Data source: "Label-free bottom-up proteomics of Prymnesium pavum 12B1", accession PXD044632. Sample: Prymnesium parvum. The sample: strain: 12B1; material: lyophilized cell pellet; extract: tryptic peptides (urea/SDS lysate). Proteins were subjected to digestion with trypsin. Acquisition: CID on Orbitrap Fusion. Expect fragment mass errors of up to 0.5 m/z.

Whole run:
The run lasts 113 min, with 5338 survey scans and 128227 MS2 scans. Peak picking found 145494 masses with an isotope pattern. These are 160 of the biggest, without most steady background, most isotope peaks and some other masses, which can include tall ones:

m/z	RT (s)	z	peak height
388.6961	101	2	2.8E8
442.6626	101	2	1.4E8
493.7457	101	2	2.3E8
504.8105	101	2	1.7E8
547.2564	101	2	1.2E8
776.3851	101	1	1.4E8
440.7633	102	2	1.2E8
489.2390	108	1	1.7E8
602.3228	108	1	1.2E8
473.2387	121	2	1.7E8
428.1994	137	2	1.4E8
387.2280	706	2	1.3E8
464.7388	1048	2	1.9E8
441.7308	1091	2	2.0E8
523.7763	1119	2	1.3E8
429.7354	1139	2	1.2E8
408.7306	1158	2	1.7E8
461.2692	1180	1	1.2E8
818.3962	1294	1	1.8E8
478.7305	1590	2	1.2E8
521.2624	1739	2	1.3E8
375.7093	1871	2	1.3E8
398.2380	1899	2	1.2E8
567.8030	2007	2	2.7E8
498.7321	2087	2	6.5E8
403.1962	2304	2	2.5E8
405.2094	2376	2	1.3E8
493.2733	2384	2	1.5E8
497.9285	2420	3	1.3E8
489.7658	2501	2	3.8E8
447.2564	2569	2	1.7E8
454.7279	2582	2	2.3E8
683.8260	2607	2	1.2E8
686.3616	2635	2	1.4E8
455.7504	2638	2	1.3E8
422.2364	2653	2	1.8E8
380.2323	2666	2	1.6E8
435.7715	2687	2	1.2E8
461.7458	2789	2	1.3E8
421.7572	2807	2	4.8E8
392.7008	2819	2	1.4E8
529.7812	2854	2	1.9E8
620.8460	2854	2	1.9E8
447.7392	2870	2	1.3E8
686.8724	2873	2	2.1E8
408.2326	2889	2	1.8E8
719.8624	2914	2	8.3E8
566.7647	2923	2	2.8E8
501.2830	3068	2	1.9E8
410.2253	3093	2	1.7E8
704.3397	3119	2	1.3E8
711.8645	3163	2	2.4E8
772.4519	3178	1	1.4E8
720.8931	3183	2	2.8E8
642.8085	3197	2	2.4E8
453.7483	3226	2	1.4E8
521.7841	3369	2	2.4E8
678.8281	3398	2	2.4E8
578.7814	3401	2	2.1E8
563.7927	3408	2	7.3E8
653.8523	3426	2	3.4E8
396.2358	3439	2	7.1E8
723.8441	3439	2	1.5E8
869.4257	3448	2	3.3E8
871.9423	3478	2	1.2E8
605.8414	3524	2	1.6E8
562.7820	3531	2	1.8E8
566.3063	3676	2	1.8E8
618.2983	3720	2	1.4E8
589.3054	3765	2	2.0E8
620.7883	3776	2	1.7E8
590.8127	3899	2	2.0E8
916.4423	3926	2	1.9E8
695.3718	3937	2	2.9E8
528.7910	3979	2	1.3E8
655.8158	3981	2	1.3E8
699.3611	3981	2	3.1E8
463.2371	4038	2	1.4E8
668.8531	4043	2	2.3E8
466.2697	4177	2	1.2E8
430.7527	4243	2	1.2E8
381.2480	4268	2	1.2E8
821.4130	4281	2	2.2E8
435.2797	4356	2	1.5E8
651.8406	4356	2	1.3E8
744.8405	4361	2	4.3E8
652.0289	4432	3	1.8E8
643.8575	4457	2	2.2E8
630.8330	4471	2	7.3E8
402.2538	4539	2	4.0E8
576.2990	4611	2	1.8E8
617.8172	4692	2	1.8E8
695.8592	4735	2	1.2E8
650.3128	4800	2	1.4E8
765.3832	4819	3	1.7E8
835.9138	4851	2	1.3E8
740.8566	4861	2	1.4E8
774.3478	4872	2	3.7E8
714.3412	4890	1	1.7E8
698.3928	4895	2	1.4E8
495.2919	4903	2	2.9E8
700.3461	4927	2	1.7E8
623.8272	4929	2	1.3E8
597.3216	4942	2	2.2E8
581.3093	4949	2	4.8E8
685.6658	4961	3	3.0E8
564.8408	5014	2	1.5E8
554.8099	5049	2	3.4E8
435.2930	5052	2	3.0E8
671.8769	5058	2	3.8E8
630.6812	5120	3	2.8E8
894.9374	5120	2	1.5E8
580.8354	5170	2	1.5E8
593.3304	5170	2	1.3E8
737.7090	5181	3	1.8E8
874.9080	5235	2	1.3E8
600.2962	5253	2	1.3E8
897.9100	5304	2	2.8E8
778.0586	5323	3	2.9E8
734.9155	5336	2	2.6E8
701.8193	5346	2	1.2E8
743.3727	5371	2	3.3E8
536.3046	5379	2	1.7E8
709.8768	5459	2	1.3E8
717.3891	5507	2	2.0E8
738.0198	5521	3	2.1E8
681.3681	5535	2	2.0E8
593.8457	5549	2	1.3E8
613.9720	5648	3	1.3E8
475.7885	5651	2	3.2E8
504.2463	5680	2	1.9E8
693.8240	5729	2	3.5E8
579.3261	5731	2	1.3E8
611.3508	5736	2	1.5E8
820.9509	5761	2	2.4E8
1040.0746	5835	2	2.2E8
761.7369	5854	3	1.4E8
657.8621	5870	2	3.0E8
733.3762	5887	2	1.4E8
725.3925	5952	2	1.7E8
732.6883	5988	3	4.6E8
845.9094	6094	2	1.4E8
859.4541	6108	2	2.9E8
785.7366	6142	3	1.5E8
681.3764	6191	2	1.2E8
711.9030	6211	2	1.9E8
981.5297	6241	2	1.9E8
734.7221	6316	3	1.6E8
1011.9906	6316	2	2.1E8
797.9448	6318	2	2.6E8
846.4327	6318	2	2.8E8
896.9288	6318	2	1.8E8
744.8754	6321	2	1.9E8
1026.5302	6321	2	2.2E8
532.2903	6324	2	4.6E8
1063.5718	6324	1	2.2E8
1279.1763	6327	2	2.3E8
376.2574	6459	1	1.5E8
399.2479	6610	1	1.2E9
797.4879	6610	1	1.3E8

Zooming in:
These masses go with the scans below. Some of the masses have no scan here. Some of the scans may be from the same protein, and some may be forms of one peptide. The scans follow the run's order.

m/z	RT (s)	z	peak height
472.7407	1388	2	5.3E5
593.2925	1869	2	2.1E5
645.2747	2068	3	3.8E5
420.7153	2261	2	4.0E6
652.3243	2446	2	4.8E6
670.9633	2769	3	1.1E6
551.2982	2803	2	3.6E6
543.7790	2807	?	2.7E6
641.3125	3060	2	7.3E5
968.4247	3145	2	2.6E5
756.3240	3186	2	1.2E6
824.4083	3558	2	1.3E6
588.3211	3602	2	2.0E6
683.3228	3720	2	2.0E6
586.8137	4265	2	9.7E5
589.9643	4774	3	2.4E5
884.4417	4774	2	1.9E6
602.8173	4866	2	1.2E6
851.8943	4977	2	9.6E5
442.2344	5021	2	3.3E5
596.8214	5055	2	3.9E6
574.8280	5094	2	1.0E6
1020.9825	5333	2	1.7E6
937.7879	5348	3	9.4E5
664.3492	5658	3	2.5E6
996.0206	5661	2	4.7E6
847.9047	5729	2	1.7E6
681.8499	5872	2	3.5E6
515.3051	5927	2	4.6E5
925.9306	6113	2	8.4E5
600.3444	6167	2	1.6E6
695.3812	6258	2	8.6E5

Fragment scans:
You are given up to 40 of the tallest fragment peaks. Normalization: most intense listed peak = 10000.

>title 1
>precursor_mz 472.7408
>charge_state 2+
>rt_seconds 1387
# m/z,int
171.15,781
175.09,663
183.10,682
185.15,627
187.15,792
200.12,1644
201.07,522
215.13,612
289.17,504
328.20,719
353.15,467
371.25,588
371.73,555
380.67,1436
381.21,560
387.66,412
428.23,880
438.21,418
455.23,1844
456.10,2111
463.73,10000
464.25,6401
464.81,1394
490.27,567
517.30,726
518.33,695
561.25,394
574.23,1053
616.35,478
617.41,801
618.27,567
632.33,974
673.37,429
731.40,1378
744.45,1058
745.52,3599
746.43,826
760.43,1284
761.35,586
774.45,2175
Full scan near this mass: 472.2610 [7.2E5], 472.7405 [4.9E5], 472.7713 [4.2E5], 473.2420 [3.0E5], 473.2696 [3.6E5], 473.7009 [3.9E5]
Ions assigned: y1+ +R 175.09 | y2+ +N 289.17 | y4+ +DI 517.30 | y5+ +D 632.33 | y6+ +Q 760.43 | y6++ 380.67 | b2+ +LA 185.15 | b4+ +QD 428.23 | precursor-H2O++ 463.73 | y6+ isotope 761.35
Call: LAQDDINR (0.80); or ALQDEVNR (0.15)
Protein: AsmA-like C-terminal domain-containing protein (AB1Y20_000491, A0AB34K8Q0), if the peptide is right

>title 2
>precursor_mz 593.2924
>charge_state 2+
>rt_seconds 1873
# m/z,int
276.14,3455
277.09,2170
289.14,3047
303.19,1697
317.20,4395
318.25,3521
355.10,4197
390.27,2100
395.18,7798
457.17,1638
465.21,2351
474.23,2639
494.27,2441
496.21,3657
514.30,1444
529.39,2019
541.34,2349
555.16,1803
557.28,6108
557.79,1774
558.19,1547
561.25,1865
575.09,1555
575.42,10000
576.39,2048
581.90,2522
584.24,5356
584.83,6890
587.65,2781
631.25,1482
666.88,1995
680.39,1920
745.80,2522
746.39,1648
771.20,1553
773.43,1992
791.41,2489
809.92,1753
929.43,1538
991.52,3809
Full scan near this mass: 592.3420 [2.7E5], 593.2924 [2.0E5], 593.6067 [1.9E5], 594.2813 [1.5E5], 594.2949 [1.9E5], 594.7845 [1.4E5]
Ions assigned: y3+ +TM(+15.99)K 395.18 | y4+ +V 494.27 | y6+ +SV 680.39 | y9++ +VTM(+15.99) 514.30 | y10++ +S 557.79 | b8+ 791.41 | y2-H2O+ 276.14 | b8-H2O+ 773.43 | precursor-H2O++ 584.24
Call: ASVTM(+15.99)SVVTM(+15.99)K (0.80)
Protein: U-box domain-containing protein (AB1Y20_011561, A0AB34IGV7), if the peptide is right

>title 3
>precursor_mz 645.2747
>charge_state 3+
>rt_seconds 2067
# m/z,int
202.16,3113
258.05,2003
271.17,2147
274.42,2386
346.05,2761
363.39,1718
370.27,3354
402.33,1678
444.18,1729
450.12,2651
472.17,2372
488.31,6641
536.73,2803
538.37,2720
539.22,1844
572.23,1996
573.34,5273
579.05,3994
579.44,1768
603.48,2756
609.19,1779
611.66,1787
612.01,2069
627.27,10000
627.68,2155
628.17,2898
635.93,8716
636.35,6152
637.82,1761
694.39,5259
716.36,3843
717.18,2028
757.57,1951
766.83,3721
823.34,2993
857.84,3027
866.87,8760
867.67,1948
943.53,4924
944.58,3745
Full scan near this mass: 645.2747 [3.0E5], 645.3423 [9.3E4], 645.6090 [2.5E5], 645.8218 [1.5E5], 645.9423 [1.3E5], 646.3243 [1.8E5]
Ions assigned: y3+ +STR 363.39 | y4+ +S 450.12 | y5+ +E 579.05 | y6+ +D 694.39 | y13++ 716.36 | y14++ +T 766.83 | y15++ +I 823.34 | y16++ +S 866.87 | b2+ +SN 202.16 | b4+ +SI 402.33 | y2-H2O+ 258.05 | b3-H2O+ 271.17
Call: SNSITHPGEEGMDESSTR (0.90)
Protein: Myosin motor domain-containing protein (AB1Y20_019766, A0AB34JUY7)

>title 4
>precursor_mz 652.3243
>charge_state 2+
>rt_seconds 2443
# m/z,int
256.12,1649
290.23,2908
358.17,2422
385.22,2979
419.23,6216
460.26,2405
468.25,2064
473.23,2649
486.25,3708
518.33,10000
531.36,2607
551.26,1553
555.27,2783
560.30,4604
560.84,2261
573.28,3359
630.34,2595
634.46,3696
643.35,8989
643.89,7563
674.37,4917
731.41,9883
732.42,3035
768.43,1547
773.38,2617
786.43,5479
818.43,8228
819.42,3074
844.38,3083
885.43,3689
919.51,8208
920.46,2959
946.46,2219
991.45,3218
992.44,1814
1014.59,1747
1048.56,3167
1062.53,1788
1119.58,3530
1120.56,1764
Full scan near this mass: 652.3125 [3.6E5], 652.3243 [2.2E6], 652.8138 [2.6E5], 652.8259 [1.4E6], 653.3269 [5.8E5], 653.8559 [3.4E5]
Ions assigned: y2+ +DR 290.23 | y3+ +E 419.23 | y4+ +V 518.33 | y6+ +GV 674.37 | y7+ +G 731.41 | y8+ +S 818.43 | y9+ +T 919.51 | y9++ 460.26 | y10+ +E 1048.56 | y11+ +A 1119.58 | y11++ 560.30 | b3+ +ALA 256.12 | b4+ +E 385.22 | b5+ +T 486.25 | b6+ +S 573.28 | b7+ +G 630.34 | b9+ +GV 786.43 | b10+ +V 885.43 | b11+ +E 1014.59 | y11-H2O++ 551.26 | b5-H2O+ 468.25 | b6-H2O+ 555.27 | b9-H2O+ 768.43 | precursor-H2O++ 643.35 | y7+ isotope 732.42 | y8+ isotope 819.42 | y9+ isotope 920.46 | y11+ isotope 1120.56
Call: ALAETSGGVVEDR (0.99)
Protein: U-box domain-containing protein (AB1Y20_011561, A0AB34IGV7)

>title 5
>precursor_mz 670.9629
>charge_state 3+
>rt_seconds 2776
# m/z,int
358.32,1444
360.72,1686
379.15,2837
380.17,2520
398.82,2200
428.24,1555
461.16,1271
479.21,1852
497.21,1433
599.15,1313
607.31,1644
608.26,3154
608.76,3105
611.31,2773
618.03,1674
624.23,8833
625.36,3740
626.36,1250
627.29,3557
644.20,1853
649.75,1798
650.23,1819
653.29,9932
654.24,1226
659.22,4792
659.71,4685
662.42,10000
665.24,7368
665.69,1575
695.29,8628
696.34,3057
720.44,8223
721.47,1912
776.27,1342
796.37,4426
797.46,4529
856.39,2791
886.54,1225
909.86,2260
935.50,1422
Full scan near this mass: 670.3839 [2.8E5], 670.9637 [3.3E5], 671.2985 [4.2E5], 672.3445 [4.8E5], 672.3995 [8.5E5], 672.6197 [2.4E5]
Ions assigned: y4+ 461.16 | y5+ +Y 624.23 | y6+ +A 695.29 | y7+ +T 796.37 | y7++ 398.82 | b12++ 608.26 | b13++ +T 659.22 | b15++ +AY 776.27 | y5-NH3+ 607.31 | b13-H2O++ 649.75 | y11++ or b12-H2O++ 599.15 | precursor-H2O+++ 665.24 | y5+ isotope 625.36 | y6+ isotope 696.34
Call: GADQKAEDDDGLTAYDQAK (0.90)
Protein: Uncharacterized protein (AB1Y20_003340, A0AB34JDD2)

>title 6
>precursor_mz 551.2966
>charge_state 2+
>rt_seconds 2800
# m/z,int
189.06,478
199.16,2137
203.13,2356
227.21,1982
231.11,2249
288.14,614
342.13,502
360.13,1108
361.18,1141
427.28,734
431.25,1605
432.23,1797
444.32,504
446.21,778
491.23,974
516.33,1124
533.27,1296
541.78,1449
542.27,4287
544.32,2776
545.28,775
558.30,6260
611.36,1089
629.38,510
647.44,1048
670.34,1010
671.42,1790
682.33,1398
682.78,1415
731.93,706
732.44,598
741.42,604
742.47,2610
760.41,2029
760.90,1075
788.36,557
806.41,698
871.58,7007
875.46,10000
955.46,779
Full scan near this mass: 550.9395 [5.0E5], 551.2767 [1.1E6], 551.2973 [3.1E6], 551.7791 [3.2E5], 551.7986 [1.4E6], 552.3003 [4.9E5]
Ions assigned: y3+ +ADR 361.18 | y4+ +A 432.23 | y7+ +DQI 788.36 | y8+ +S 875.46 | b2+ +II 227.21 | b6+ 670.34 | b7+ +A 741.42 | a2+ 199.16 | precursor-H2O++ 542.27
Call: IISDQIAADR (0.85); or MVEALPATAAK (0.05)
Protein: U-box domain-containing protein (AB1Y20_011561, A0AB34IGV7)

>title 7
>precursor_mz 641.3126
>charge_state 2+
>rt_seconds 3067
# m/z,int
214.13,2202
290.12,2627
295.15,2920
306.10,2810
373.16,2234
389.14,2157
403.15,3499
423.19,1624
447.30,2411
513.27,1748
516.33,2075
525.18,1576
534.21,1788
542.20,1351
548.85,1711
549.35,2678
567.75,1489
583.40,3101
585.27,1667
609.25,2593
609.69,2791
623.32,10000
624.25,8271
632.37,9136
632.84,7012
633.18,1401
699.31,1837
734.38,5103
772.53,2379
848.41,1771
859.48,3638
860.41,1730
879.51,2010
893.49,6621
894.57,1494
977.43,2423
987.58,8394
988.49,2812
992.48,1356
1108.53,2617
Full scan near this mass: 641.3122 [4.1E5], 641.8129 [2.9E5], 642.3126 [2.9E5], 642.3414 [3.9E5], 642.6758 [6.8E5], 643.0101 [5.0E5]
Ions assigned: y2+ +DR 290.12 | y3+ +L 403.15 | y4+ +L 516.33 | y6+ +QQ 772.53 | y7+ +S 859.48 | y8+ +Q 987.58 | y9++ +M(+15.99) 567.75 | b2+ +FM(+15.99) 295.15 | b3+ +Q 423.19 | b7+ 879.51 | b8+ +L 992.48 | precursor-H2O++ 632.37 | y7+ isotope 860.41 | y8+ isotope 988.49
Call: FM(+15.99)QSQQLLDR (0.99)
Protein: U-box domain-containing protein (AB1Y20_011561, A0AB34IGV7)

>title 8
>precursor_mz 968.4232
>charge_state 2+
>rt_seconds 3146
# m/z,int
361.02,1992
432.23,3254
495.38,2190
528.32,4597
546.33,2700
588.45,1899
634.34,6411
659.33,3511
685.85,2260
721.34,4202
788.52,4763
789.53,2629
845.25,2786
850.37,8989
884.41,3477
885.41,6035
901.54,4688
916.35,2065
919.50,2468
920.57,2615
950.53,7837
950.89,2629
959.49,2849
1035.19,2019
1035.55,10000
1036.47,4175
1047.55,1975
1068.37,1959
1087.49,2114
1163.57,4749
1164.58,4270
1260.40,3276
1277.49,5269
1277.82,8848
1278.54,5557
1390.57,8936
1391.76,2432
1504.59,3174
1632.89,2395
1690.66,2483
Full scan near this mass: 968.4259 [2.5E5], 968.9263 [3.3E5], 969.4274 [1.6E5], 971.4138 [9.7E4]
Ions assigned: y3+ +DAR 361.02 | y4+ +A 432.23 | y6+ +SD 634.34 | y7+ +S 721.34 | y8+ +E 850.37 | y10+ +GQ 1035.55 | y11+ +Q 1163.57 | y12+ +N 1277.82 | y13+ +L 1390.57 | b5+ 546.33 | b6+ +L 659.33 | b8+ +NQ 901.54 | b14+ 1504.59 | b16+ +AD 1690.66 | b5-H2O+ 528.32 | b8-NH3+ 884.41 | b10-H2O+ 1068.37 | precursor-H2O++ 959.49 | y10+ isotope 1036.47 | y11+ isotope 1164.58 | y13+ isotope 1391.76
Call: TDDTLLNQGQESSDADAR (0.99)
Protein: ADP,ATP carrier protein (AB1Y20_023288, A0AB34JGC1)

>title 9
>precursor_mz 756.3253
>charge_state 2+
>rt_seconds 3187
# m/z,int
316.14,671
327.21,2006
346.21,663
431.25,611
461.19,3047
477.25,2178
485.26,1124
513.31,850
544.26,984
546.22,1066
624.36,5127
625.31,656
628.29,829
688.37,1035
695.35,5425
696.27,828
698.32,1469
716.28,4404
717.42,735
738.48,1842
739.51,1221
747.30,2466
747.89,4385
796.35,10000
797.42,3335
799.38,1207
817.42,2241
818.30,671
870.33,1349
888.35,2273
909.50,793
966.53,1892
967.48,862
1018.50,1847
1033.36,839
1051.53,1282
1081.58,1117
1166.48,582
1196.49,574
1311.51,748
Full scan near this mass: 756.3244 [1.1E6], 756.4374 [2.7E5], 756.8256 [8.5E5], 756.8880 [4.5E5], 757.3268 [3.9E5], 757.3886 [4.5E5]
Relative to scan 5, the neutral mass is about 499.23 Da lighter. Recurring here: that scan's y4+, y5+, y6+ and y7+.
Ions assigned: y3+ +QAK 346.21 | y4+ +D 461.19 | y5+ +Y 624.36 | y6+ +A 695.35 | y7+ +T 796.35 | y8+ +L 909.50 | y9+ +G 966.53 | y10+ +D 1081.58 | y11+ +D 1196.49 | y12+ +D 1311.51 | b3+ +AED 316.14 | b4+ +D 431.25 | b5+ +D 546.22 | b7+ +GL 716.28 | b8+ +T 817.42 | b9+ +A 888.35 | b10+ +Y 1051.53 | b11+ +D 1166.48 | b7-H2O+ 698.32 | b8-H2O+ 799.38 | b9-H2O+ 870.33 | b10-H2O+ 1033.36 | precursor-H2O++ 747.30 | y5+ isotope 625.31 | y6+ isotope 696.27 | b7+ isotope 717.42 | y7+ isotope 797.42 | b8+ isotope 818.30 | y9+ isotope 967.48
Call: AEDDDGLTAYDQAK (0.99)
Protein: Uncharacterized protein (AB1Y20_003340, A0AB34JDD2)

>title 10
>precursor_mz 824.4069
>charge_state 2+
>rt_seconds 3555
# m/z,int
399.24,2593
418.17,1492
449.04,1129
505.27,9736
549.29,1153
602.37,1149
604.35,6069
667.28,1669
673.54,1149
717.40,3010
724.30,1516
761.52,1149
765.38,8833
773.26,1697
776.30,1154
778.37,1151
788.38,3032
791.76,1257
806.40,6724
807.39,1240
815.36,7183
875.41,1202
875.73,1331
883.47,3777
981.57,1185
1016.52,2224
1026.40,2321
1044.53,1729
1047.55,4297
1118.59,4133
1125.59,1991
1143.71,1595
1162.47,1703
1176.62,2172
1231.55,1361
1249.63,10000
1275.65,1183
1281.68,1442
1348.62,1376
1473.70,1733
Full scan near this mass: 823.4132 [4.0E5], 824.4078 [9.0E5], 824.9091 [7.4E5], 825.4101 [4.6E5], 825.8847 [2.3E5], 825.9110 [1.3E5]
Ions assigned: y4+ 418.17 | y5+ +S 505.27 | y6+ +V 604.35 | y7+ +I 717.40 | y9+ +GT 875.41 | y11+ +GD 1047.55 | y12+ +D 1162.47 | y13+ +S 1249.63 | y14+ +V 1348.62 | y15++ +V 724.30 | b4+ 399.24 | b8+ 773.26 | b11+ +GTI 1044.53 | b16+ 1473.70 | y13-H2O+ 1231.55 | b11-H2O+ 1026.40 | b12-H2O+ 1125.59 | a11+ 1016.52 | precursor-H2O++ 815.36
Call: EAVVSDGDGTIVSTAAR (0.99)
Protein: Myosin motor domain-containing protein (AB1Y20_019766, A0AB34JUY7)

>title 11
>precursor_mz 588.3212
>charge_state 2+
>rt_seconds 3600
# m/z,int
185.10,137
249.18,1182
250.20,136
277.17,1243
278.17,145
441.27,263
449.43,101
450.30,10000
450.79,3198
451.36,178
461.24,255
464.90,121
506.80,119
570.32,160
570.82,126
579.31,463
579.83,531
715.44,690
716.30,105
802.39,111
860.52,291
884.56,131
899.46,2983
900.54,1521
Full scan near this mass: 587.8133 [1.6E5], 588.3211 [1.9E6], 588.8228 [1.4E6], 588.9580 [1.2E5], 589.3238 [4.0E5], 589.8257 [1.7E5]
Ions assigned: y6+ 715.44 | y8+ +PS 899.46 | y8++ 450.30 | b2+ +YL 277.17 | b4+ +PS 461.24 | y8-H2O++ 441.27 | a2+ 249.18 | precursor-H2O++ 579.31 | y6+ isotope 716.30 | y8+ isotope 900.54
Call: YLPSPTTLQR (0.90)
Protein: U-box domain-containing protein (AB1Y20_011561, A0AB34IGV7)

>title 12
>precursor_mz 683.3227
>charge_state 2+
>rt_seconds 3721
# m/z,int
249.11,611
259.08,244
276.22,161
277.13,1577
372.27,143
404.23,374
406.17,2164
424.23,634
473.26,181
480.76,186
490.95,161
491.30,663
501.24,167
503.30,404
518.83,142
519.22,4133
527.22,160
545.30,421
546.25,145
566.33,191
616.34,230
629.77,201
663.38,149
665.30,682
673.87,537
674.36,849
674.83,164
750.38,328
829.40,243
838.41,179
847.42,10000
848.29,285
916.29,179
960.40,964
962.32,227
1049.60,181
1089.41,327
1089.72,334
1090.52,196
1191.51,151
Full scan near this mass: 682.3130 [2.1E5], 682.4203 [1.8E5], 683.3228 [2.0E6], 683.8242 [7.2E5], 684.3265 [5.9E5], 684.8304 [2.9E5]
Ions assigned: y2+ +TR 276.22 | y3+ +Q 404.23 | y4+ +V 503.30 | y6+ +SC(+57.02) 750.38 | y7+ +P 847.42 | y7++ 424.23 | y8+ +L 960.40 | y9+ +E 1089.41 | y9++ 545.30 | b2+ +FE 277.13 | b3+ +E 406.17 | b4+ +L 519.22 | b5+ +P 616.34 | b8+ +SC(+57.02)V 962.32 | b10+ +QT 1191.51 | y7-H2O+ 829.40 | b2-H2O+ 259.08 | b4-H2O+ 501.24 | a2+ 249.11 | a4+ 491.30 | precursor-H2O++ 674.36 | y7+ isotope 848.29
Call: FEELPSC(+57.02)VQTR (0.99)
Protein: U-box domain-containing protein (AB1Y20_011561, A0AB34IGV7)

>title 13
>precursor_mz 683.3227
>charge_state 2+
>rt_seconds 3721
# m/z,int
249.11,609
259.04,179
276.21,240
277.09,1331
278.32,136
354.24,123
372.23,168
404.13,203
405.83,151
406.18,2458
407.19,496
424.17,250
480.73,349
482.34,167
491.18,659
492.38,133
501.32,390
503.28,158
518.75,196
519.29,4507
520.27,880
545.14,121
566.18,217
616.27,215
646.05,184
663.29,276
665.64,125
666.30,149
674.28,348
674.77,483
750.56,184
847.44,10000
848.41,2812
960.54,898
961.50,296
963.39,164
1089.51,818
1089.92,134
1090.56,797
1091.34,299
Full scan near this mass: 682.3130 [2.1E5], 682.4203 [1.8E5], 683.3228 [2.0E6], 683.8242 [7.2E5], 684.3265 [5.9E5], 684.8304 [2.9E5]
The same precursor as scan 12 and at about the same time. The peaks in common include that scan's b5+, y2+, y3+, y4+, y7+, y7++, y8+ and y9+.
Ions assigned: y2+ +TR 276.21 | y3+ +Q 404.13 | y4+ +V 503.28 | y5+ +C(+57.02) 663.29 | y7+ +PS 847.44 | y7++ 424.17 | y8+ +L 960.54 | y8++ 480.73 | y9+ +E 1089.51 | b2+ +FE 277.09 | b3+ +E 406.18 | b4+ +L 519.29 | b5+ +P 616.27 | b4-H2O+ 501.32 | a2+ 249.11 | a4+ 491.18 | precursor-H2O++ 674.28 | b3+ isotope 407.19 | b4+ isotope 520.27 | y7+ isotope 848.41 | y8+ isotope 961.50
Call: FEELPSC(+57.02)VQTR (0.99)
Protein: U-box domain-containing protein (AB1Y20_011561, A0AB34IGV7)

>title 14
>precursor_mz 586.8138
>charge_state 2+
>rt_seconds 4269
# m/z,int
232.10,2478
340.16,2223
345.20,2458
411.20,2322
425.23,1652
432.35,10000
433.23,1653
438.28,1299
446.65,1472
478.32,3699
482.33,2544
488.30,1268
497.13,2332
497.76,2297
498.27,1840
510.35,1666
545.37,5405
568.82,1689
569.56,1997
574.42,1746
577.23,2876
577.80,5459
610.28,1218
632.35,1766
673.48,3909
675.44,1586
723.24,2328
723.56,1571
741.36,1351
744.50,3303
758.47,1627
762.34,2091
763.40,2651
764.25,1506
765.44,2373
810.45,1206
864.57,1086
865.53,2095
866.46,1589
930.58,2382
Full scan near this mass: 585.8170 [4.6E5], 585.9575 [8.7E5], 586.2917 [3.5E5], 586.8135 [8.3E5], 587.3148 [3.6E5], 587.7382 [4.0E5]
Ions assigned: y2+ +GR 232.10 | y3+ +L 345.20 | y4+ +S 432.35 | y5+ +L 545.37 | y6+ +Q 673.48 | y7+ +A 744.50 | y9+ +DA 930.58 | b7+ 741.36 | b3-H2O+ 340.16 | b4-H2O+ 411.20 | b5-H2O+ 482.33 | b6-H2O+ 610.28 | b8-H2O+ 810.45 | precursor-H2O++ 577.80 | y4+ isotope 433.23
Call: ELDAAQLSLGR (0.99)
Protein: Myosin motor domain-containing protein (AB1Y20_019766, A0AB34JUY7)

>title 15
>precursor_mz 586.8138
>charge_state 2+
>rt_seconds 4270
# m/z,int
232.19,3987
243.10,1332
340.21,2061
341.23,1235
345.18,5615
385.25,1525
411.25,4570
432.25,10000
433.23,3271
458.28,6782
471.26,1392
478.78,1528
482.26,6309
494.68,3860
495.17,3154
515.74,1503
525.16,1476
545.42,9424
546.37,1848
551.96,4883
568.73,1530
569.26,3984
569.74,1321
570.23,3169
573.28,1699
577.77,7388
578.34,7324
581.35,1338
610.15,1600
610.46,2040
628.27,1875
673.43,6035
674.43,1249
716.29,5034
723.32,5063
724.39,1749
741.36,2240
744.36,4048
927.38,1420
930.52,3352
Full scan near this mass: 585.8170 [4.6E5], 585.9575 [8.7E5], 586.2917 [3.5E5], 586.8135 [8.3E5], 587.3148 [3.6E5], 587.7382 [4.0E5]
The same precursor as scan 14 and at about the same time. The peaks in common include that scan's b7+, y2+, y3+, y4+, y5+, y6+, y7+ and y9+.
Ions assigned: y2+ +GR 232.19 | y3+ +L 345.18 | y4+ +S 432.25 | y5+ +L 545.42 | y6+ +Q 673.43 | y7+ +A 744.36 | y9+ +DA 930.52 | b2+ +EL 243.10 | b6+ 628.27 | b7+ +L 741.36 | b3-H2O+ 340.21 | b4-H2O+ 411.25 | b5-H2O+ 482.26 | b7-H2O+ 723.32 | precursor-H2O++ 577.77 | y4+ isotope 433.23 | y5+ isotope 546.37 | y6+ isotope 674.43
Call: ELDAAQLSLGR (0.99)
Protein: Myosin motor domain-containing protein (AB1Y20_019766, A0AB34JUY7)

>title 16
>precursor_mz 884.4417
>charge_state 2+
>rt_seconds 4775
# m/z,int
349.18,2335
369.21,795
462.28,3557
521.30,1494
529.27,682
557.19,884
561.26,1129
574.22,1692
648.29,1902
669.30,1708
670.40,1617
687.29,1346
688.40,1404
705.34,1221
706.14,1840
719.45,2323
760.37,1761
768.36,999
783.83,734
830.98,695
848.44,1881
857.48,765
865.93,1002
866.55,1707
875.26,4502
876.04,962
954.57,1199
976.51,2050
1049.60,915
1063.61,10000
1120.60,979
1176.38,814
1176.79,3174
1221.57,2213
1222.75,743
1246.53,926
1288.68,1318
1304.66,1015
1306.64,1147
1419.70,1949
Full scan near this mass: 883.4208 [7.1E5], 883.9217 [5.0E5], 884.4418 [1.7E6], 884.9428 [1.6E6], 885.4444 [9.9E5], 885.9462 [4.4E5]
Ions assigned: y3+ +SSR 349.18 | y4+ +I 462.28 | y5+ +V 561.26 | y6+ +S 648.29 | y7+ +A 719.45 | y8+ +E 848.44 | y9+ +Q 976.51 | y10+ +S 1063.61 | y11+ +I 1176.79 | y13+ +GA 1304.66 | y15++ +TN 760.37 | b5+ 521.30 | b7+ +AI 705.34 | b10+ +SQE 1049.60 | b11+ +A 1120.60 | b13+ +SV 1306.64 | b14+ +I 1419.70 | b6-H2O+ 574.22 | b7-H2O+ 687.29 | b7-NH3+ 688.40 | b13-H2O+ 1288.68 | precursor-H2O++ 875.26
Call: TFTNGAISQEASVISSR (0.99)
Protein: Uncharacterized protein (AB1Y20_023525, A0AB34JE04)

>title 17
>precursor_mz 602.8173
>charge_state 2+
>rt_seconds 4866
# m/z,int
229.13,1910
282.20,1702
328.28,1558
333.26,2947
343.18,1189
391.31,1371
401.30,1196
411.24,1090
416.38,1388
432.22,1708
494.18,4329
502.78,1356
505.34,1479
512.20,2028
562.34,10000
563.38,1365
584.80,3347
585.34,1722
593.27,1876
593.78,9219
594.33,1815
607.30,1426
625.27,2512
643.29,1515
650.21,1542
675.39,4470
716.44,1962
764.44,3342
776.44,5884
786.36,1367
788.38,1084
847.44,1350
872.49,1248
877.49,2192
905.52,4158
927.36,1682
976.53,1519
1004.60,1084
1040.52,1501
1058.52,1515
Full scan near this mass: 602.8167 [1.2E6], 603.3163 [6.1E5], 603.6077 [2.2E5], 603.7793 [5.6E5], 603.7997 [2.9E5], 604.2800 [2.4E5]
Ions assigned: y3+ +GTR 333.26 | y4+ +V 432.22 | y5++ +M 282.20 | y6+ +S 650.21 | y7+ +N 764.44 | y8+ +L 877.49 | y9+ +V 976.53 | b2+ +ID 229.13 | b3+ +V 328.28 | b8+ 872.49 | b6-NH3+ 625.27 | precursor-H2O++ 593.78
Call: IDVLNSMVGTR (0.99)
Protein: Myosin motor domain-containing protein (AB1Y20_019766, A0AB34JUY7)

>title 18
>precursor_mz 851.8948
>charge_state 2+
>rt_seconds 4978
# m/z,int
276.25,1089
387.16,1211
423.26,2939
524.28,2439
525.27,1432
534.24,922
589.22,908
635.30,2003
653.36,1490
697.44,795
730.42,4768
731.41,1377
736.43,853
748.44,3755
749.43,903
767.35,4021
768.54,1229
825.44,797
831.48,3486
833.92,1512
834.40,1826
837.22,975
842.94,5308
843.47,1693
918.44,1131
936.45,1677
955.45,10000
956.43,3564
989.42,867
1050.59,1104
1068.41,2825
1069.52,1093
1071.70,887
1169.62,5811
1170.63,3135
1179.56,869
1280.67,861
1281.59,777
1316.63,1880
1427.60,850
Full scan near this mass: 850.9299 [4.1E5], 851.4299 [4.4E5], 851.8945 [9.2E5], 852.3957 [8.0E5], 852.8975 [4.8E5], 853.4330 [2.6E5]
Ions assigned: y2+ +TR 276.25 | y3+ +F 423.26 | y4+ +T 524.28 | y5+ +E 653.36 | y6+ +N 767.35 | y8+ +TS 955.45 | y9+ +L 1068.41 | y10+ +T 1169.62 | y11+ +F 1316.63 | b4+ 387.16 | b5+ +F 534.24 | b6+ +T 635.30 | b7+ +L 748.44 | b9+ +TS 936.45 | b11+ +NE 1179.56 | b12+ +T 1280.67 | b13+ +F 1427.60 | b7-H2O+ 730.42 | b8-H2O+ 831.48 | b9-H2O+ 918.44 | b10+ or y9-H2O+ 1050.59 | precursor-H2O++ 842.94 | b7-H2O+ isotope 731.41 | b7+ isotope 749.43 | y6+ isotope 768.54 | y8+ isotope 956.43 | y9+ isotope 1069.52 | y10+ isotope 1170.63 | b12+ isotope 1281.59
Call: GEEAFTLTSNETFTR (0.99)
Protein: Uncharacterized protein (AB1Y20_023525, A0AB34JE04)

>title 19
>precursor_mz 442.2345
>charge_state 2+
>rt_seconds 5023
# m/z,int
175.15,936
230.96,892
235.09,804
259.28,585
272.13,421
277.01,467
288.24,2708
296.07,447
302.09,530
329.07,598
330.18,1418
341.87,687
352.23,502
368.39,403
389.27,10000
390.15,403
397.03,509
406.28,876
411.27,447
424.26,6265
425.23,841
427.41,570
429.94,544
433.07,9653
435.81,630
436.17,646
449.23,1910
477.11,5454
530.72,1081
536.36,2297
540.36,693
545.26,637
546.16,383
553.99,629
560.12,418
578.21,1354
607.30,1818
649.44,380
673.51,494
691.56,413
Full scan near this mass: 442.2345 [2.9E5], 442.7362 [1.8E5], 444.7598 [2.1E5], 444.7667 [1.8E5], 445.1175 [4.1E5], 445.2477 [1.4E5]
Ions assigned: y1+ +R 175.15 | y2+ +L 288.24 | y3+ +T 389.27 | y4+ +F 536.36 | y5+ +A 607.30 | b2+ +EF 277.01 | b2-H2O+ 259.28 | b3-H2O+ 330.18 | b5-H2O+ 578.21 | precursor-H2O++ 433.07 | y3+ isotope 390.15
Call: EFAFTLR (0.90)
Protein: Uncharacterized protein (AB1Y20_006893, A0AB34J332)

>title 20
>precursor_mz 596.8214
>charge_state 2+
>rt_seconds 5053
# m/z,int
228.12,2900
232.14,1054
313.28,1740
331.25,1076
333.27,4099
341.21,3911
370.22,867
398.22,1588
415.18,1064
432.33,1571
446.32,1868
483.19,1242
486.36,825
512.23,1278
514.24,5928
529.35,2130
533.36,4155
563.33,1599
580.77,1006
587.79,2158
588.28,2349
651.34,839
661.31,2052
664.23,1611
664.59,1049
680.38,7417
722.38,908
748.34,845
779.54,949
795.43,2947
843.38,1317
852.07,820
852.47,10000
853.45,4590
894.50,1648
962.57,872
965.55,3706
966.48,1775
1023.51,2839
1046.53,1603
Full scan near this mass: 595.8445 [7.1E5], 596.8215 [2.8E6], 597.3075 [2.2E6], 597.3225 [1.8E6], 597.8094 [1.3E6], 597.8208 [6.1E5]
Ions assigned: y3+ +LAK 331.25 | y4+ +T 432.33 | y5+ +M 563.33 | y6+ +T 664.23 | y7+ +M 795.43 | y8+ +G 852.47 | y9+ +I 965.55 | y9++ 483.19 | b3+ +AGV 228.12 | b4+ +I 341.21 | b5+ +G 398.22 | b6+ +M 529.35 | b11+ 1046.53 | y4-NH3+ 415.18 | a5+ 370.22 | a4+ or y3-H2O+ 313.28 | precursor-H2O++ 587.79 | y8+ isotope 853.45 | y9+ isotope 966.48
Call: AGVIGMTMTLAK (0.99)
Protein: 3-oxoacyl-[acyl-carrier-protein] reductase (AB1Y20_021028, A0AB34JHM0)

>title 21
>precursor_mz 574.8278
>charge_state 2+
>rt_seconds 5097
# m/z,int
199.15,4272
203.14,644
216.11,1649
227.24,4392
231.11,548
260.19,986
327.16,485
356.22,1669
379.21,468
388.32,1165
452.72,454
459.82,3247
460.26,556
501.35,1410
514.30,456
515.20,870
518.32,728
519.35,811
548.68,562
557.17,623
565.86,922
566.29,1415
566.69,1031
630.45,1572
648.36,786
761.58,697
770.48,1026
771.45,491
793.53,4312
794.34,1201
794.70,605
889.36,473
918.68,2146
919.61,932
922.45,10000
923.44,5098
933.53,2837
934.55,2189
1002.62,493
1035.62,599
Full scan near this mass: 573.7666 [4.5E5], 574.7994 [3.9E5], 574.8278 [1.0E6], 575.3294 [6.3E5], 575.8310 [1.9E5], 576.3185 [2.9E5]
Ions assigned: y2+ +LK 260.19 | y3+ +Q 388.32 | y4+ +L 501.35 | y5+ +E 630.45 | y6+ +Y 793.53 | y7+ +E 922.45 | y8+ +L 1035.62 | y8++ 518.32 | b2+ +LL 227.24 | b3+ +E 356.22 | b4+ +Y 519.35 | b5+ +E 648.36 | b6+ +L 761.58 | b8+ +QL 1002.62 | a2+ 199.15 | precursor-H2O++ 565.86 | precursor-NH3++ 566.69 | y6+ isotope 794.34 | y7+ isotope 923.44
Call: LLEYELQLK (0.99)
Protein: U-box domain-containing protein (AB1Y20_011561, A0AB34IGV7)

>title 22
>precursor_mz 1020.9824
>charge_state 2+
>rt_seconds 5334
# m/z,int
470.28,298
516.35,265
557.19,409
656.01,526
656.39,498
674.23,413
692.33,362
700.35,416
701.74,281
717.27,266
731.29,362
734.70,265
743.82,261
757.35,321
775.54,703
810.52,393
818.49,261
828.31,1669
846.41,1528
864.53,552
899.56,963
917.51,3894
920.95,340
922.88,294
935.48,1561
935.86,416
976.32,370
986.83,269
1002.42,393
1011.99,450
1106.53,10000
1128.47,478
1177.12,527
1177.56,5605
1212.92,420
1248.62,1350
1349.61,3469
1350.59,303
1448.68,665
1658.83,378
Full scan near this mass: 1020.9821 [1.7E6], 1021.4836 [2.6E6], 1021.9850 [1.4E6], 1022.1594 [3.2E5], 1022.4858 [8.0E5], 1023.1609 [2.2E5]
Ions assigned: y9+ 1106.53 | y10+ +A 1177.56 | y11+ +A 1248.62 | y12+ +T 1349.61 | y13+ +V 1448.68 | y17++ 920.95 | b7+ 692.33 | b9+ +TA 864.53 | b10+ +A 935.48 | b7-H2O+ 674.23 | b8-H2O+ 775.54 | b9-H2O+ 846.41 | b10-H2O+ 917.51 | precursor-H2O++ 1011.99 | y12+ isotope 1350.59
Call: SLFGTSVTAAPSC(+57.02)TEWQAK (0.90)
Protein: U-box domain-containing protein (AB1Y20_011561, A0AB34IGV7)

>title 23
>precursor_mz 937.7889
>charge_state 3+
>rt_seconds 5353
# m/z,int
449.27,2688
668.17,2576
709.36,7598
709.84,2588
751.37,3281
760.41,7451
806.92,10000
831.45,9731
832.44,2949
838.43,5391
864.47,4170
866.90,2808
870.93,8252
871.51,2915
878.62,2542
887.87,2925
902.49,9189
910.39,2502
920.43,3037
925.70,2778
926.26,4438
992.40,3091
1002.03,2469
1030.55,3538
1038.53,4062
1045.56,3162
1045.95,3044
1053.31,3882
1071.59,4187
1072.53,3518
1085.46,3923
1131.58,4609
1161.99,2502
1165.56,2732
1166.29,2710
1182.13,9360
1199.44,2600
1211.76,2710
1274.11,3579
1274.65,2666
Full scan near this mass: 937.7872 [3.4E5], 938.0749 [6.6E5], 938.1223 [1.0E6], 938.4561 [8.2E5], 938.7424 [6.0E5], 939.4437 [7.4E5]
Ions assigned: y8+ 760.41 | y9+ +A 831.45 | y10+ +A 902.49 | y11+ +Q 1030.55 | y16++ 806.92 | y17++ +K 870.93 | y18++ +V 920.43 | y19++ +Y 1002.03 | y20++ +S 1045.56 | y22++ +GD 1131.58 | y23++ +T 1182.13 | y25++ +LA 1274.11 | b4+ 449.27 | b10+ 1071.59 | y9+ isotope 832.44 | b10+ isotope 1072.53
Call: TYLATGDSYVKPLDEQQAADAADALGK (0.90)
Protein: Myosin motor domain-containing protein (AB1Y20_019766, A0AB34JUY7)

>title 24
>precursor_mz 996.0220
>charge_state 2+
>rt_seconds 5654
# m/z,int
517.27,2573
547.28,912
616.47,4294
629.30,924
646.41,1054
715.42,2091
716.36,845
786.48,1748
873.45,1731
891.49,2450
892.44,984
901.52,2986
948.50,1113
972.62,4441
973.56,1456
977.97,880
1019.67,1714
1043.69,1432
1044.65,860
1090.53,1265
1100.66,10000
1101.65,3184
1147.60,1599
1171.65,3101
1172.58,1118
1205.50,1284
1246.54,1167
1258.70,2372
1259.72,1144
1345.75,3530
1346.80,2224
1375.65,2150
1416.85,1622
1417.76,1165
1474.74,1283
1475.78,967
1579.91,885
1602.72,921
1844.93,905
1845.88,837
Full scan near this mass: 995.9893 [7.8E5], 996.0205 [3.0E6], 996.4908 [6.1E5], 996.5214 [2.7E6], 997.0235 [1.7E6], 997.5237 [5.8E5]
Ions assigned: y4+ 517.27 | y5+ +V 616.47 | y7+ +AV 786.48 | y8+ +D 901.52 | y9+ +A 972.62 | y10+ +A 1043.69 | y11+ +G 1100.66 | y12+ +A 1171.65 | y13+ +S 1258.70 | y14+ +S 1345.75 | y15+ +A 1416.85 | y16+ +Y 1579.91 | b6+ 646.41 | b9+ +SSA 891.49 | b10+ +G 948.50 | b11+ +A 1019.67 | b12+ +A 1090.53 | b13+ +D 1205.50 | b15+ +AV 1375.65 | b16+ +V 1474.74 | b17+ +Q 1602.72 | b19+ +EI 1844.93 | b6-NH3+ 629.30 | b9-H2O+ 873.45 | a5+ 547.28 | y6+ or b7-H2O+ 715.42 | b9+ isotope 892.44 | y9+ isotope 973.56 | y10+ isotope 1044.65 | y11+ isotope 1101.65 | y12+ isotope 1172.58 | y13+ isotope 1259.72 | y14+ isotope 1346.80 | y15+ isotope 1417.76 | b16+ isotope 1475.78 | b19+ isotope 1845.88
Call: VVVNYASSAGAADAVVQEIK (0.99)
Protein: 3-oxoacyl-[acyl-carrier-protein] reductase (AB1Y20_021028, A0AB34JHM0)

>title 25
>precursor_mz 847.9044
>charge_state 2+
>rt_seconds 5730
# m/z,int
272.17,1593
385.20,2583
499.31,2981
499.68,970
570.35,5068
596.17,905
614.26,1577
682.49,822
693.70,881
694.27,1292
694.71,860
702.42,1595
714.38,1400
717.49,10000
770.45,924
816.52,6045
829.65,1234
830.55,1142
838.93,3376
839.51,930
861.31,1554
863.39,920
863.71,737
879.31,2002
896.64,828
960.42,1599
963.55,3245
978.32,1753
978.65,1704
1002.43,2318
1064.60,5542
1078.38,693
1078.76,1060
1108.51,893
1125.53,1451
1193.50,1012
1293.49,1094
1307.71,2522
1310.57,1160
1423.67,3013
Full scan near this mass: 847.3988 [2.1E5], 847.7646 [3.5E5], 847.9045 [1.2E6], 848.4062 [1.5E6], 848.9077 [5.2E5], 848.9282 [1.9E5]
Ions assigned: y2+ +PR 272.17 | y3+ +L 385.20 | y4+ +N 499.31 | y5+ +A 570.35 | y6+ +F 717.49 | y7+ +V 816.52 | y8+ +F 963.55 | y9+ +T 1064.60 | y10+ +E 1193.50 | y11+ +N 1307.71 | b9+ 879.31 | b10+ +V 978.32 | b11+ +F 1125.53 | b13+ +AN 1310.57 | b14+ +L 1423.67 | b7-NH3+ 614.26 | b9-H2O+ 861.31 | b10-H2O+ 960.42 | b11-NH3+ 1108.51 | b13-NH3+ 1293.49 | precursor-H2O++ 838.93
Call: GGDSANETFVFANLPR (0.99)
Protein: Uncharacterized protein (AB1Y20_023525, A0AB34JE04)

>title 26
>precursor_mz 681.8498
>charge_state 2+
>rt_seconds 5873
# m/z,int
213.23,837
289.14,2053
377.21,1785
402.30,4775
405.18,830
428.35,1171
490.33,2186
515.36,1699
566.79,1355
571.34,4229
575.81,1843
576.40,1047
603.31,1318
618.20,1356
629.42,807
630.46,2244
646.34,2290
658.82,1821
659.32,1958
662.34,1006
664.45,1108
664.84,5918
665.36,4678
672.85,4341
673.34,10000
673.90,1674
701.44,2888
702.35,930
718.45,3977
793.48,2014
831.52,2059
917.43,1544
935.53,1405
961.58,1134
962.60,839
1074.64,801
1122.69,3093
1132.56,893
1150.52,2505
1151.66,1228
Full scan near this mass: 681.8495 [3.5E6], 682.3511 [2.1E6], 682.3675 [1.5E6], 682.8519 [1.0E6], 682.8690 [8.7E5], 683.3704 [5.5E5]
Ions assigned: y5+ 630.46 | y6+ +A 701.44 | y9+ +MIE 1074.64 | b3+ +C(+57.02)AG 289.14 | b6+ +MIE 662.34 | b4-H2O+ 402.30 | b5-H2O+ 515.36 | precursor-H2O++ 673.34 | y6+ isotope 702.35
Call: C(+57.02)AGMIEAVRISR (0.35)
Protein: Myosin motor domain-containing protein (AB1Y20_019766, A0AB34JUY7), if the peptide is right

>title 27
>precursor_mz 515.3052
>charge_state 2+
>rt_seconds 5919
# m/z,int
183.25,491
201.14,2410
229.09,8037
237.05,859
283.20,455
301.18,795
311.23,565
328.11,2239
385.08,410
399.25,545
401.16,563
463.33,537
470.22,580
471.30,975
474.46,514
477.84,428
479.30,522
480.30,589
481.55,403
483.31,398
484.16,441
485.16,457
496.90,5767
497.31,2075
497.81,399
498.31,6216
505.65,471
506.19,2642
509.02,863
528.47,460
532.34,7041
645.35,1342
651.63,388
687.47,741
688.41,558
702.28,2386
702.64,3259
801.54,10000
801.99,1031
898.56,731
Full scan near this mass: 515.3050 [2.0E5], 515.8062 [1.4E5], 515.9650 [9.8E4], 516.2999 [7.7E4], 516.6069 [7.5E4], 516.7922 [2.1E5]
Ions assigned: y4+ 532.34 | y5+ +L 645.35 | y6+ +G 702.64 | y7+ +V 801.54 | b2+ +VE 229.09 | b3+ +V 328.11 | b4+ +G 385.08 | b5+ +L 498.31 | b5-H2O+ 480.30 | a2+ 201.14 | a5+ 470.22 | precursor-H2O++ 506.19
Call: VEVGLPFLR (0.99)
Protein: AsmA-like C-terminal domain-containing protein (AB1Y20_000491, A0AB34K8Q0)

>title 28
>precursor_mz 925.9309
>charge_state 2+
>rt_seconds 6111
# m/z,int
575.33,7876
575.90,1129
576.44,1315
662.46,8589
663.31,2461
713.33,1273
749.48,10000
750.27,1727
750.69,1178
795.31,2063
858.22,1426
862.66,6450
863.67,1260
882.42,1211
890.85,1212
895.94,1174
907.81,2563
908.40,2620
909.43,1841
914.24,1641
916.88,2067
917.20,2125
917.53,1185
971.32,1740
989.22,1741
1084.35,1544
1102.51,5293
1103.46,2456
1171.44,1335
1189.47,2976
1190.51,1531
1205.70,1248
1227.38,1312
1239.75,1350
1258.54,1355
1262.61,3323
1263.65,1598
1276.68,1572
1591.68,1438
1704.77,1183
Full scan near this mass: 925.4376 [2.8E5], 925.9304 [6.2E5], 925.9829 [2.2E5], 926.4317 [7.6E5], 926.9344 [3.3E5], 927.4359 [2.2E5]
Ions assigned: y5+ 575.33 | y6+ +S 662.46 | y7+ +S 749.48 | y8+ +L 862.66 | y11+ +DDL 1205.70 | y12+ +G 1262.61 | b10+ 989.22 | b11+ +L 1102.51 | b12+ +S 1189.47 | b13+ +S 1276.68 | b16+ +PAF 1591.68 | b17+ +L 1704.77 | b9-H2O+ 858.22 | b10-H2O+ 971.32 | b11-H2O+ 1084.35 | b12-H2O+ 1171.44 | b13-H2O+ 1258.54 | precursor-H2O++ 917.20 | y6+ isotope 663.31 | y8+ isotope 863.67 | b11+ isotope 1103.46 | b12+ isotope 1190.51 | y12+ isotope 1263.65
Call: DAASDEGDDLLSSPAFLK (0.90)
Protein: GrpE protein homolog (AB1Y20_000570, A0AB34K8Q6)

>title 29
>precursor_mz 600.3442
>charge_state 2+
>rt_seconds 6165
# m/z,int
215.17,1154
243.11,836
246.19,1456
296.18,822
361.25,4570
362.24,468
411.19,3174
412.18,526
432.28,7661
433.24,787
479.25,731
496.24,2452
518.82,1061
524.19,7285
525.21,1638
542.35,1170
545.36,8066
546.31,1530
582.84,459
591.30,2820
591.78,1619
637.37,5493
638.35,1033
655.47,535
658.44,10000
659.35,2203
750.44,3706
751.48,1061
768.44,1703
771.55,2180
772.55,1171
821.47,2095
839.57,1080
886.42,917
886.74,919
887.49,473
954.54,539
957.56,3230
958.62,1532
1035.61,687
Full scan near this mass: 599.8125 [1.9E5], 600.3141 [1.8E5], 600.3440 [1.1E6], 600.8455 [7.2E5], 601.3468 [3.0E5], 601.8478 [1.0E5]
Ions assigned: y2+ +VK 246.19 | y3+ +D 361.25 | y4+ +A 432.28 | y5+ +L 545.36 | y6+ +L 658.44 | y7+ +I 771.55 | y8+ +D 886.74 | y9+ +A 957.56 | y9++ 479.25 | b2+ +EI 243.11 | b5+ +ADI 542.35 | b6+ +L 655.47 | b7+ +L 768.44 | b8+ +A 839.57 | b9+ +D 954.54 | b3-H2O+ 296.18 | b4-H2O+ 411.19 | b6-H2O+ 637.37 | b7-H2O+ 750.44 | b8-H2O+ 821.47 | b10-H2O+ 1035.61 | a2+ 215.17 | precursor-H2O++ 591.30 | y3+ isotope 362.24 | y4+ isotope 433.24 | y5+ isotope 546.31 | b6-H2O+ isotope 638.35 | y6+ isotope 659.35 | b7-H2O+ isotope 751.48 | y7+ isotope 772.55 | y9+ isotope 958.62
Call: EIADILLADVK (0.99)
Protein: Uncharacterized protein (AB1Y20_002256, A0AB34J8F7)

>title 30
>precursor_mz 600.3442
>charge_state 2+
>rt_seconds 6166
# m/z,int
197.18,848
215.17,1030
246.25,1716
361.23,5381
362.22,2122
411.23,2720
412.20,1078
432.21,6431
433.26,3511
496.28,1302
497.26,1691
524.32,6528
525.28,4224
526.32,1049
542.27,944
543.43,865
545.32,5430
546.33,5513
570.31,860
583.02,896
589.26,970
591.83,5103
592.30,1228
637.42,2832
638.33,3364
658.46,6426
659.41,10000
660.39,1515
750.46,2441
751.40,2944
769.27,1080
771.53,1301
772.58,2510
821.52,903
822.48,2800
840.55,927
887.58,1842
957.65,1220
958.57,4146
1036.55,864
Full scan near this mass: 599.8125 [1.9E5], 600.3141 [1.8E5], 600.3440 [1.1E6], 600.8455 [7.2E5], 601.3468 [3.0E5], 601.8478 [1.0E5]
Same precursor as scan 29 and at about the same time. Recurring here: that scan's b5+, y2+, y3+, y4+, y5+, y6+, y7+ and y9+.
Ions assigned: y2+ +VK 246.25 | y3+ +D 361.23 | y4+ +A 432.21 | y5+ +L 545.32 | y6+ +L 658.46 | y7+ +I 771.53 | y9+ +AD 957.65 | b5+ 542.27 | b4-H2O+ 411.23 | b5-H2O+ 524.32 | b6-H2O+ 637.42 | b7-H2O+ 750.46 | b8-H2O+ 821.52 | a2+ 215.17 | precursor-H2O++ 591.83
Call: EIADILLADVK (0.99)
Protein: Uncharacterized protein (AB1Y20_002256, A0AB34J8F7)

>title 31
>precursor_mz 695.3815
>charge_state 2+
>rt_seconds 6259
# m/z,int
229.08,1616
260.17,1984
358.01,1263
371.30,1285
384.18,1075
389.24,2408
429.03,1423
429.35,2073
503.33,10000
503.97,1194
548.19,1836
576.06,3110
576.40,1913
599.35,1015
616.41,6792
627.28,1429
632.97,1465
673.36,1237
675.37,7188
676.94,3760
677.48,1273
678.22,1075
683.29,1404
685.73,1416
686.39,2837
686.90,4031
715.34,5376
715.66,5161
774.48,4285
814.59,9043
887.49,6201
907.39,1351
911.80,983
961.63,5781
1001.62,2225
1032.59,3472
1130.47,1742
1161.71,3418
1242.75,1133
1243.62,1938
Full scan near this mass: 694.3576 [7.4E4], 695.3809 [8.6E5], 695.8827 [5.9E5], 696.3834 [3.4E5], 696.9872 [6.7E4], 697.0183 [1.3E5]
Ions assigned: y2+ +LK 260.17 | y3+ +E 389.24 | y4+ +N 503.33 | y5+ +L 616.41 | y6+ +V 715.34 | y7+ +V 814.59 | y8+ +F 961.63 | y9+ +A 1032.59 | y10+ +E 1161.71 | b2+ +VE 229.08 | b3+ +E 358.01 | b4+ +A 429.35 | b5+ +F 576.06 | b6+ +V 675.37 | b7+ +V 774.48 | b8+ +L 887.49 | b9+ +N 1001.62 | b10+ +E 1130.47 | b11+ +L 1243.62 | y3-H2O+ 371.30 | y5-NH3+ 599.35 | a5+ 548.19 | precursor-H2O++ 686.39
Call: VEEAFVVLNELK (0.99)
Protein: U-box domain-containing protein (AB1Y20_011561, A0AB34IGV7)

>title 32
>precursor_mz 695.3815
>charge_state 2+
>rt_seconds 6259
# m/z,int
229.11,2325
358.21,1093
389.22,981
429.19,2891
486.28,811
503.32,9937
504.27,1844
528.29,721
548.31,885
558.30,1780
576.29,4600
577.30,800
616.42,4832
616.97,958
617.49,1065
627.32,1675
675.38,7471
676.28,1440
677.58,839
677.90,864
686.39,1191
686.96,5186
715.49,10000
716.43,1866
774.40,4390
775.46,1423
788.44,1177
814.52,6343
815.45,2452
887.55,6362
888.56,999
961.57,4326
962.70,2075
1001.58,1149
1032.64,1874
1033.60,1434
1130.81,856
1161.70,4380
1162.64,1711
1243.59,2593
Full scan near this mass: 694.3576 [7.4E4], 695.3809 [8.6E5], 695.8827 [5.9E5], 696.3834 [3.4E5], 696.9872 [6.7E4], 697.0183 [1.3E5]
The same precursor as scan 31 and at about the same time. The peaks in common include that scan's y3+, y4+, y5+, y6+, y7+, y8+, y9+ and y10+.
Ions assigned: y3+ +ELK 389.22 | y4+ +N 503.32 | y5+ +L 616.42 | y6+ +V 715.49 | y7+ +V 814.52 | y8+ +F 961.57 | y9+ +A 1032.64 | y10+ +E 1161.70 | b2+ +VE 229.11 | b3+ +E 358.21 | b4+ +A 429.19 | b5+ +F 576.29 | b6+ +V 675.38 | b7+ +V 774.40 | b8+ +L 887.55 | b9+ +N 1001.58 | b11+ +EL 1243.59 | y4-NH3+ 486.28 | b5-H2O+ 558.30 | a5+ 548.31 | precursor-H2O++ 686.39 | y4+ isotope 504.27 | b5+ isotope 577.30 | b6+ isotope 676.28 | y6+ isotope 716.43 | b7+ isotope 775.46 | y7+ isotope 815.45 | b8+ isotope 888.56 | y8+ isotope 962.70 | y9+ isotope 1033.60 | y10+ isotope 1162.64
Call: VEEAFVVLNELK (0.99)
Protein: U-box domain-containing protein (AB1Y20_011561, A0AB34IGV7)

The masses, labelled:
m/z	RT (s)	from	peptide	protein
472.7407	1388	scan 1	LAQDDINR (uncertain)	AsmA-like C-terminal domain-containing protein (A0AB34K8Q0), if the peptide is right
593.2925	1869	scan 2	ASVTM(+15.99)SVVTM(+15.99)K (uncertain)	U-box domain-containing protein (A0AB34IGV7), if the peptide is right
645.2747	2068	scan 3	SNSITHPGEEGMDESSTR	Myosin motor domain-containing protein (A0AB34JUY7)
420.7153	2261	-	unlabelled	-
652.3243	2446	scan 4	ALAETSGGVVEDR	U-box domain-containing protein (A0AB34IGV7)
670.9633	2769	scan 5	GADQKAEDDDGLTAYDQAK	Uncharacterized protein (A0AB34JDD2)
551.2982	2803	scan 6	IISDQIAADR	U-box domain-containing protein (A0AB34IGV7)
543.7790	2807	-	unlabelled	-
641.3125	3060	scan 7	FM(+15.99)QSQQLLDR	U-box domain-containing protein (A0AB34IGV7)
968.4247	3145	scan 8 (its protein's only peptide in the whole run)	TDDTLLNQGQESSDADAR	ADP,ATP carrier protein (A0AB34JGC1) (rests on one peptide)
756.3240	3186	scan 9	AEDDDGLTAYDQAK	Uncharacterized protein (A0AB34JDD2)
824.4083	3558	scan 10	EAVVSDGDGTIVSTAAR	Myosin motor domain-containing protein (A0AB34JUY7)
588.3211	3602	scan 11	YLPSPTTLQR	U-box domain-containing protein (A0AB34IGV7)
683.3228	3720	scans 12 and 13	FEELPSC(+57.02)VQTR	U-box domain-containing protein (A0AB34IGV7)
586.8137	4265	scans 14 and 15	ELDAAQLSLGR	Myosin motor domain-containing protein (A0AB34JUY7)
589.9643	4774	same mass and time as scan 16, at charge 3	TFTNGAISQEASVISSR	Uncharacterized protein (A0AB34JE04)
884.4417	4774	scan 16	TFTNGAISQEASVISSR	Uncharacterized protein (A0AB34JE04)
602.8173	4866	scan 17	IDVLNSMVGTR	Myosin motor domain-containing protein (A0AB34JUY7)
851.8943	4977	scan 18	GEEAFTLTSNETFTR	Uncharacterized protein (A0AB34JE04)
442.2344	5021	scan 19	EFAFTLR	Uncharacterized protein (A0AB34J332)
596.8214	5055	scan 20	AGVIGMTMTLAK	3-oxoacyl-[acyl-carrier-protein] reductase (A0AB34JHM0)
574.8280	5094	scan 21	LLEYELQLK	U-box domain-containing protein (A0AB34IGV7)
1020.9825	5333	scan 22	SLFGTSVTAAPSC(+57.02)TEWQAK	U-box domain-containing protein (A0AB34IGV7)
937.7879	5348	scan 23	TYLATGDSYVKPLDEQQAADAADALGK	Myosin motor domain-containing protein (A0AB34JUY7)
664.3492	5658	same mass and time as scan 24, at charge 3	VVVNYASSAGAADAVVQEIK	3-oxoacyl-[acyl-carrier-protein] reductase (A0AB34JHM0)
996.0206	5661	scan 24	VVVNYASSAGAADAVVQEIK	3-oxoacyl-[acyl-carrier-protein] reductase (A0AB34JHM0)
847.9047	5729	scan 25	GGDSANETFVFANLPR	Uncharacterized protein (A0AB34JE04)
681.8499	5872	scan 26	C(+57.02)AGMIEAVRISR (only a guess)	Myosin motor domain-containing protein (A0AB34JUY7), if the peptide is right
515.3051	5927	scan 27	VEVGLPFLR	AsmA-like C-terminal domain-containing protein (A0AB34K8Q0)
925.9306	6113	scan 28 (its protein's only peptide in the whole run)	DAASDEGDDLLSSPAFLK	GrpE protein homolog (A0AB34K8Q6) (rests on one peptide)
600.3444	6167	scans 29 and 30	EIADILLADVK	Uncharacterized protein (A0AB34J8F7)
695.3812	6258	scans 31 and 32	VEEAFVVLNELK	U-box domain-containing protein (A0AB34IGV7)

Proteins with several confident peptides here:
- Scans 3, 10, 14, 15, 17 and 23: 5 peptides of Myosin motor domain-containing protein (AB1Y20_019766, A0AB34JUY7). These scans cover residues 85-95, 123-133, 286-302, 320-346 and 952-969 of its 1070 residues. Scan 26 may belong here too.
- Scans 4, 6, 7, 11, 12, 13, 21, 22, 31 and 32: 8 peptides of U-box domain-containing protein (AB1Y20_011561, A0AB34IGV7). These scans cover residues 291-303, 342-351, 377-386, 524-532, 595-606, 672-690, 775-784 and 800-810 of its 867 residues. Scan 2 may belong here too.
- Scans 5 and 9: 2 peptides of Uncharacterized protein (AB1Y20_003340, A0AB34JDD2). These scans cover residues 131-149 of its 190 residues.
- Scans 16, 18 and 25: 3 peptides of Uncharacterized protein (AB1Y20_023525, A0AB34JE04). These scans cover residues 147-177 and 274-290 of its 299 residues.
- Scans 20 and 24: 2 peptides of 3-oxoacyl-[acyl-carrier-protein] reductase (AB1Y20_021028, A0AB34JHM0). These scans cover residues 65-84 and 201-212 of its 292 residues.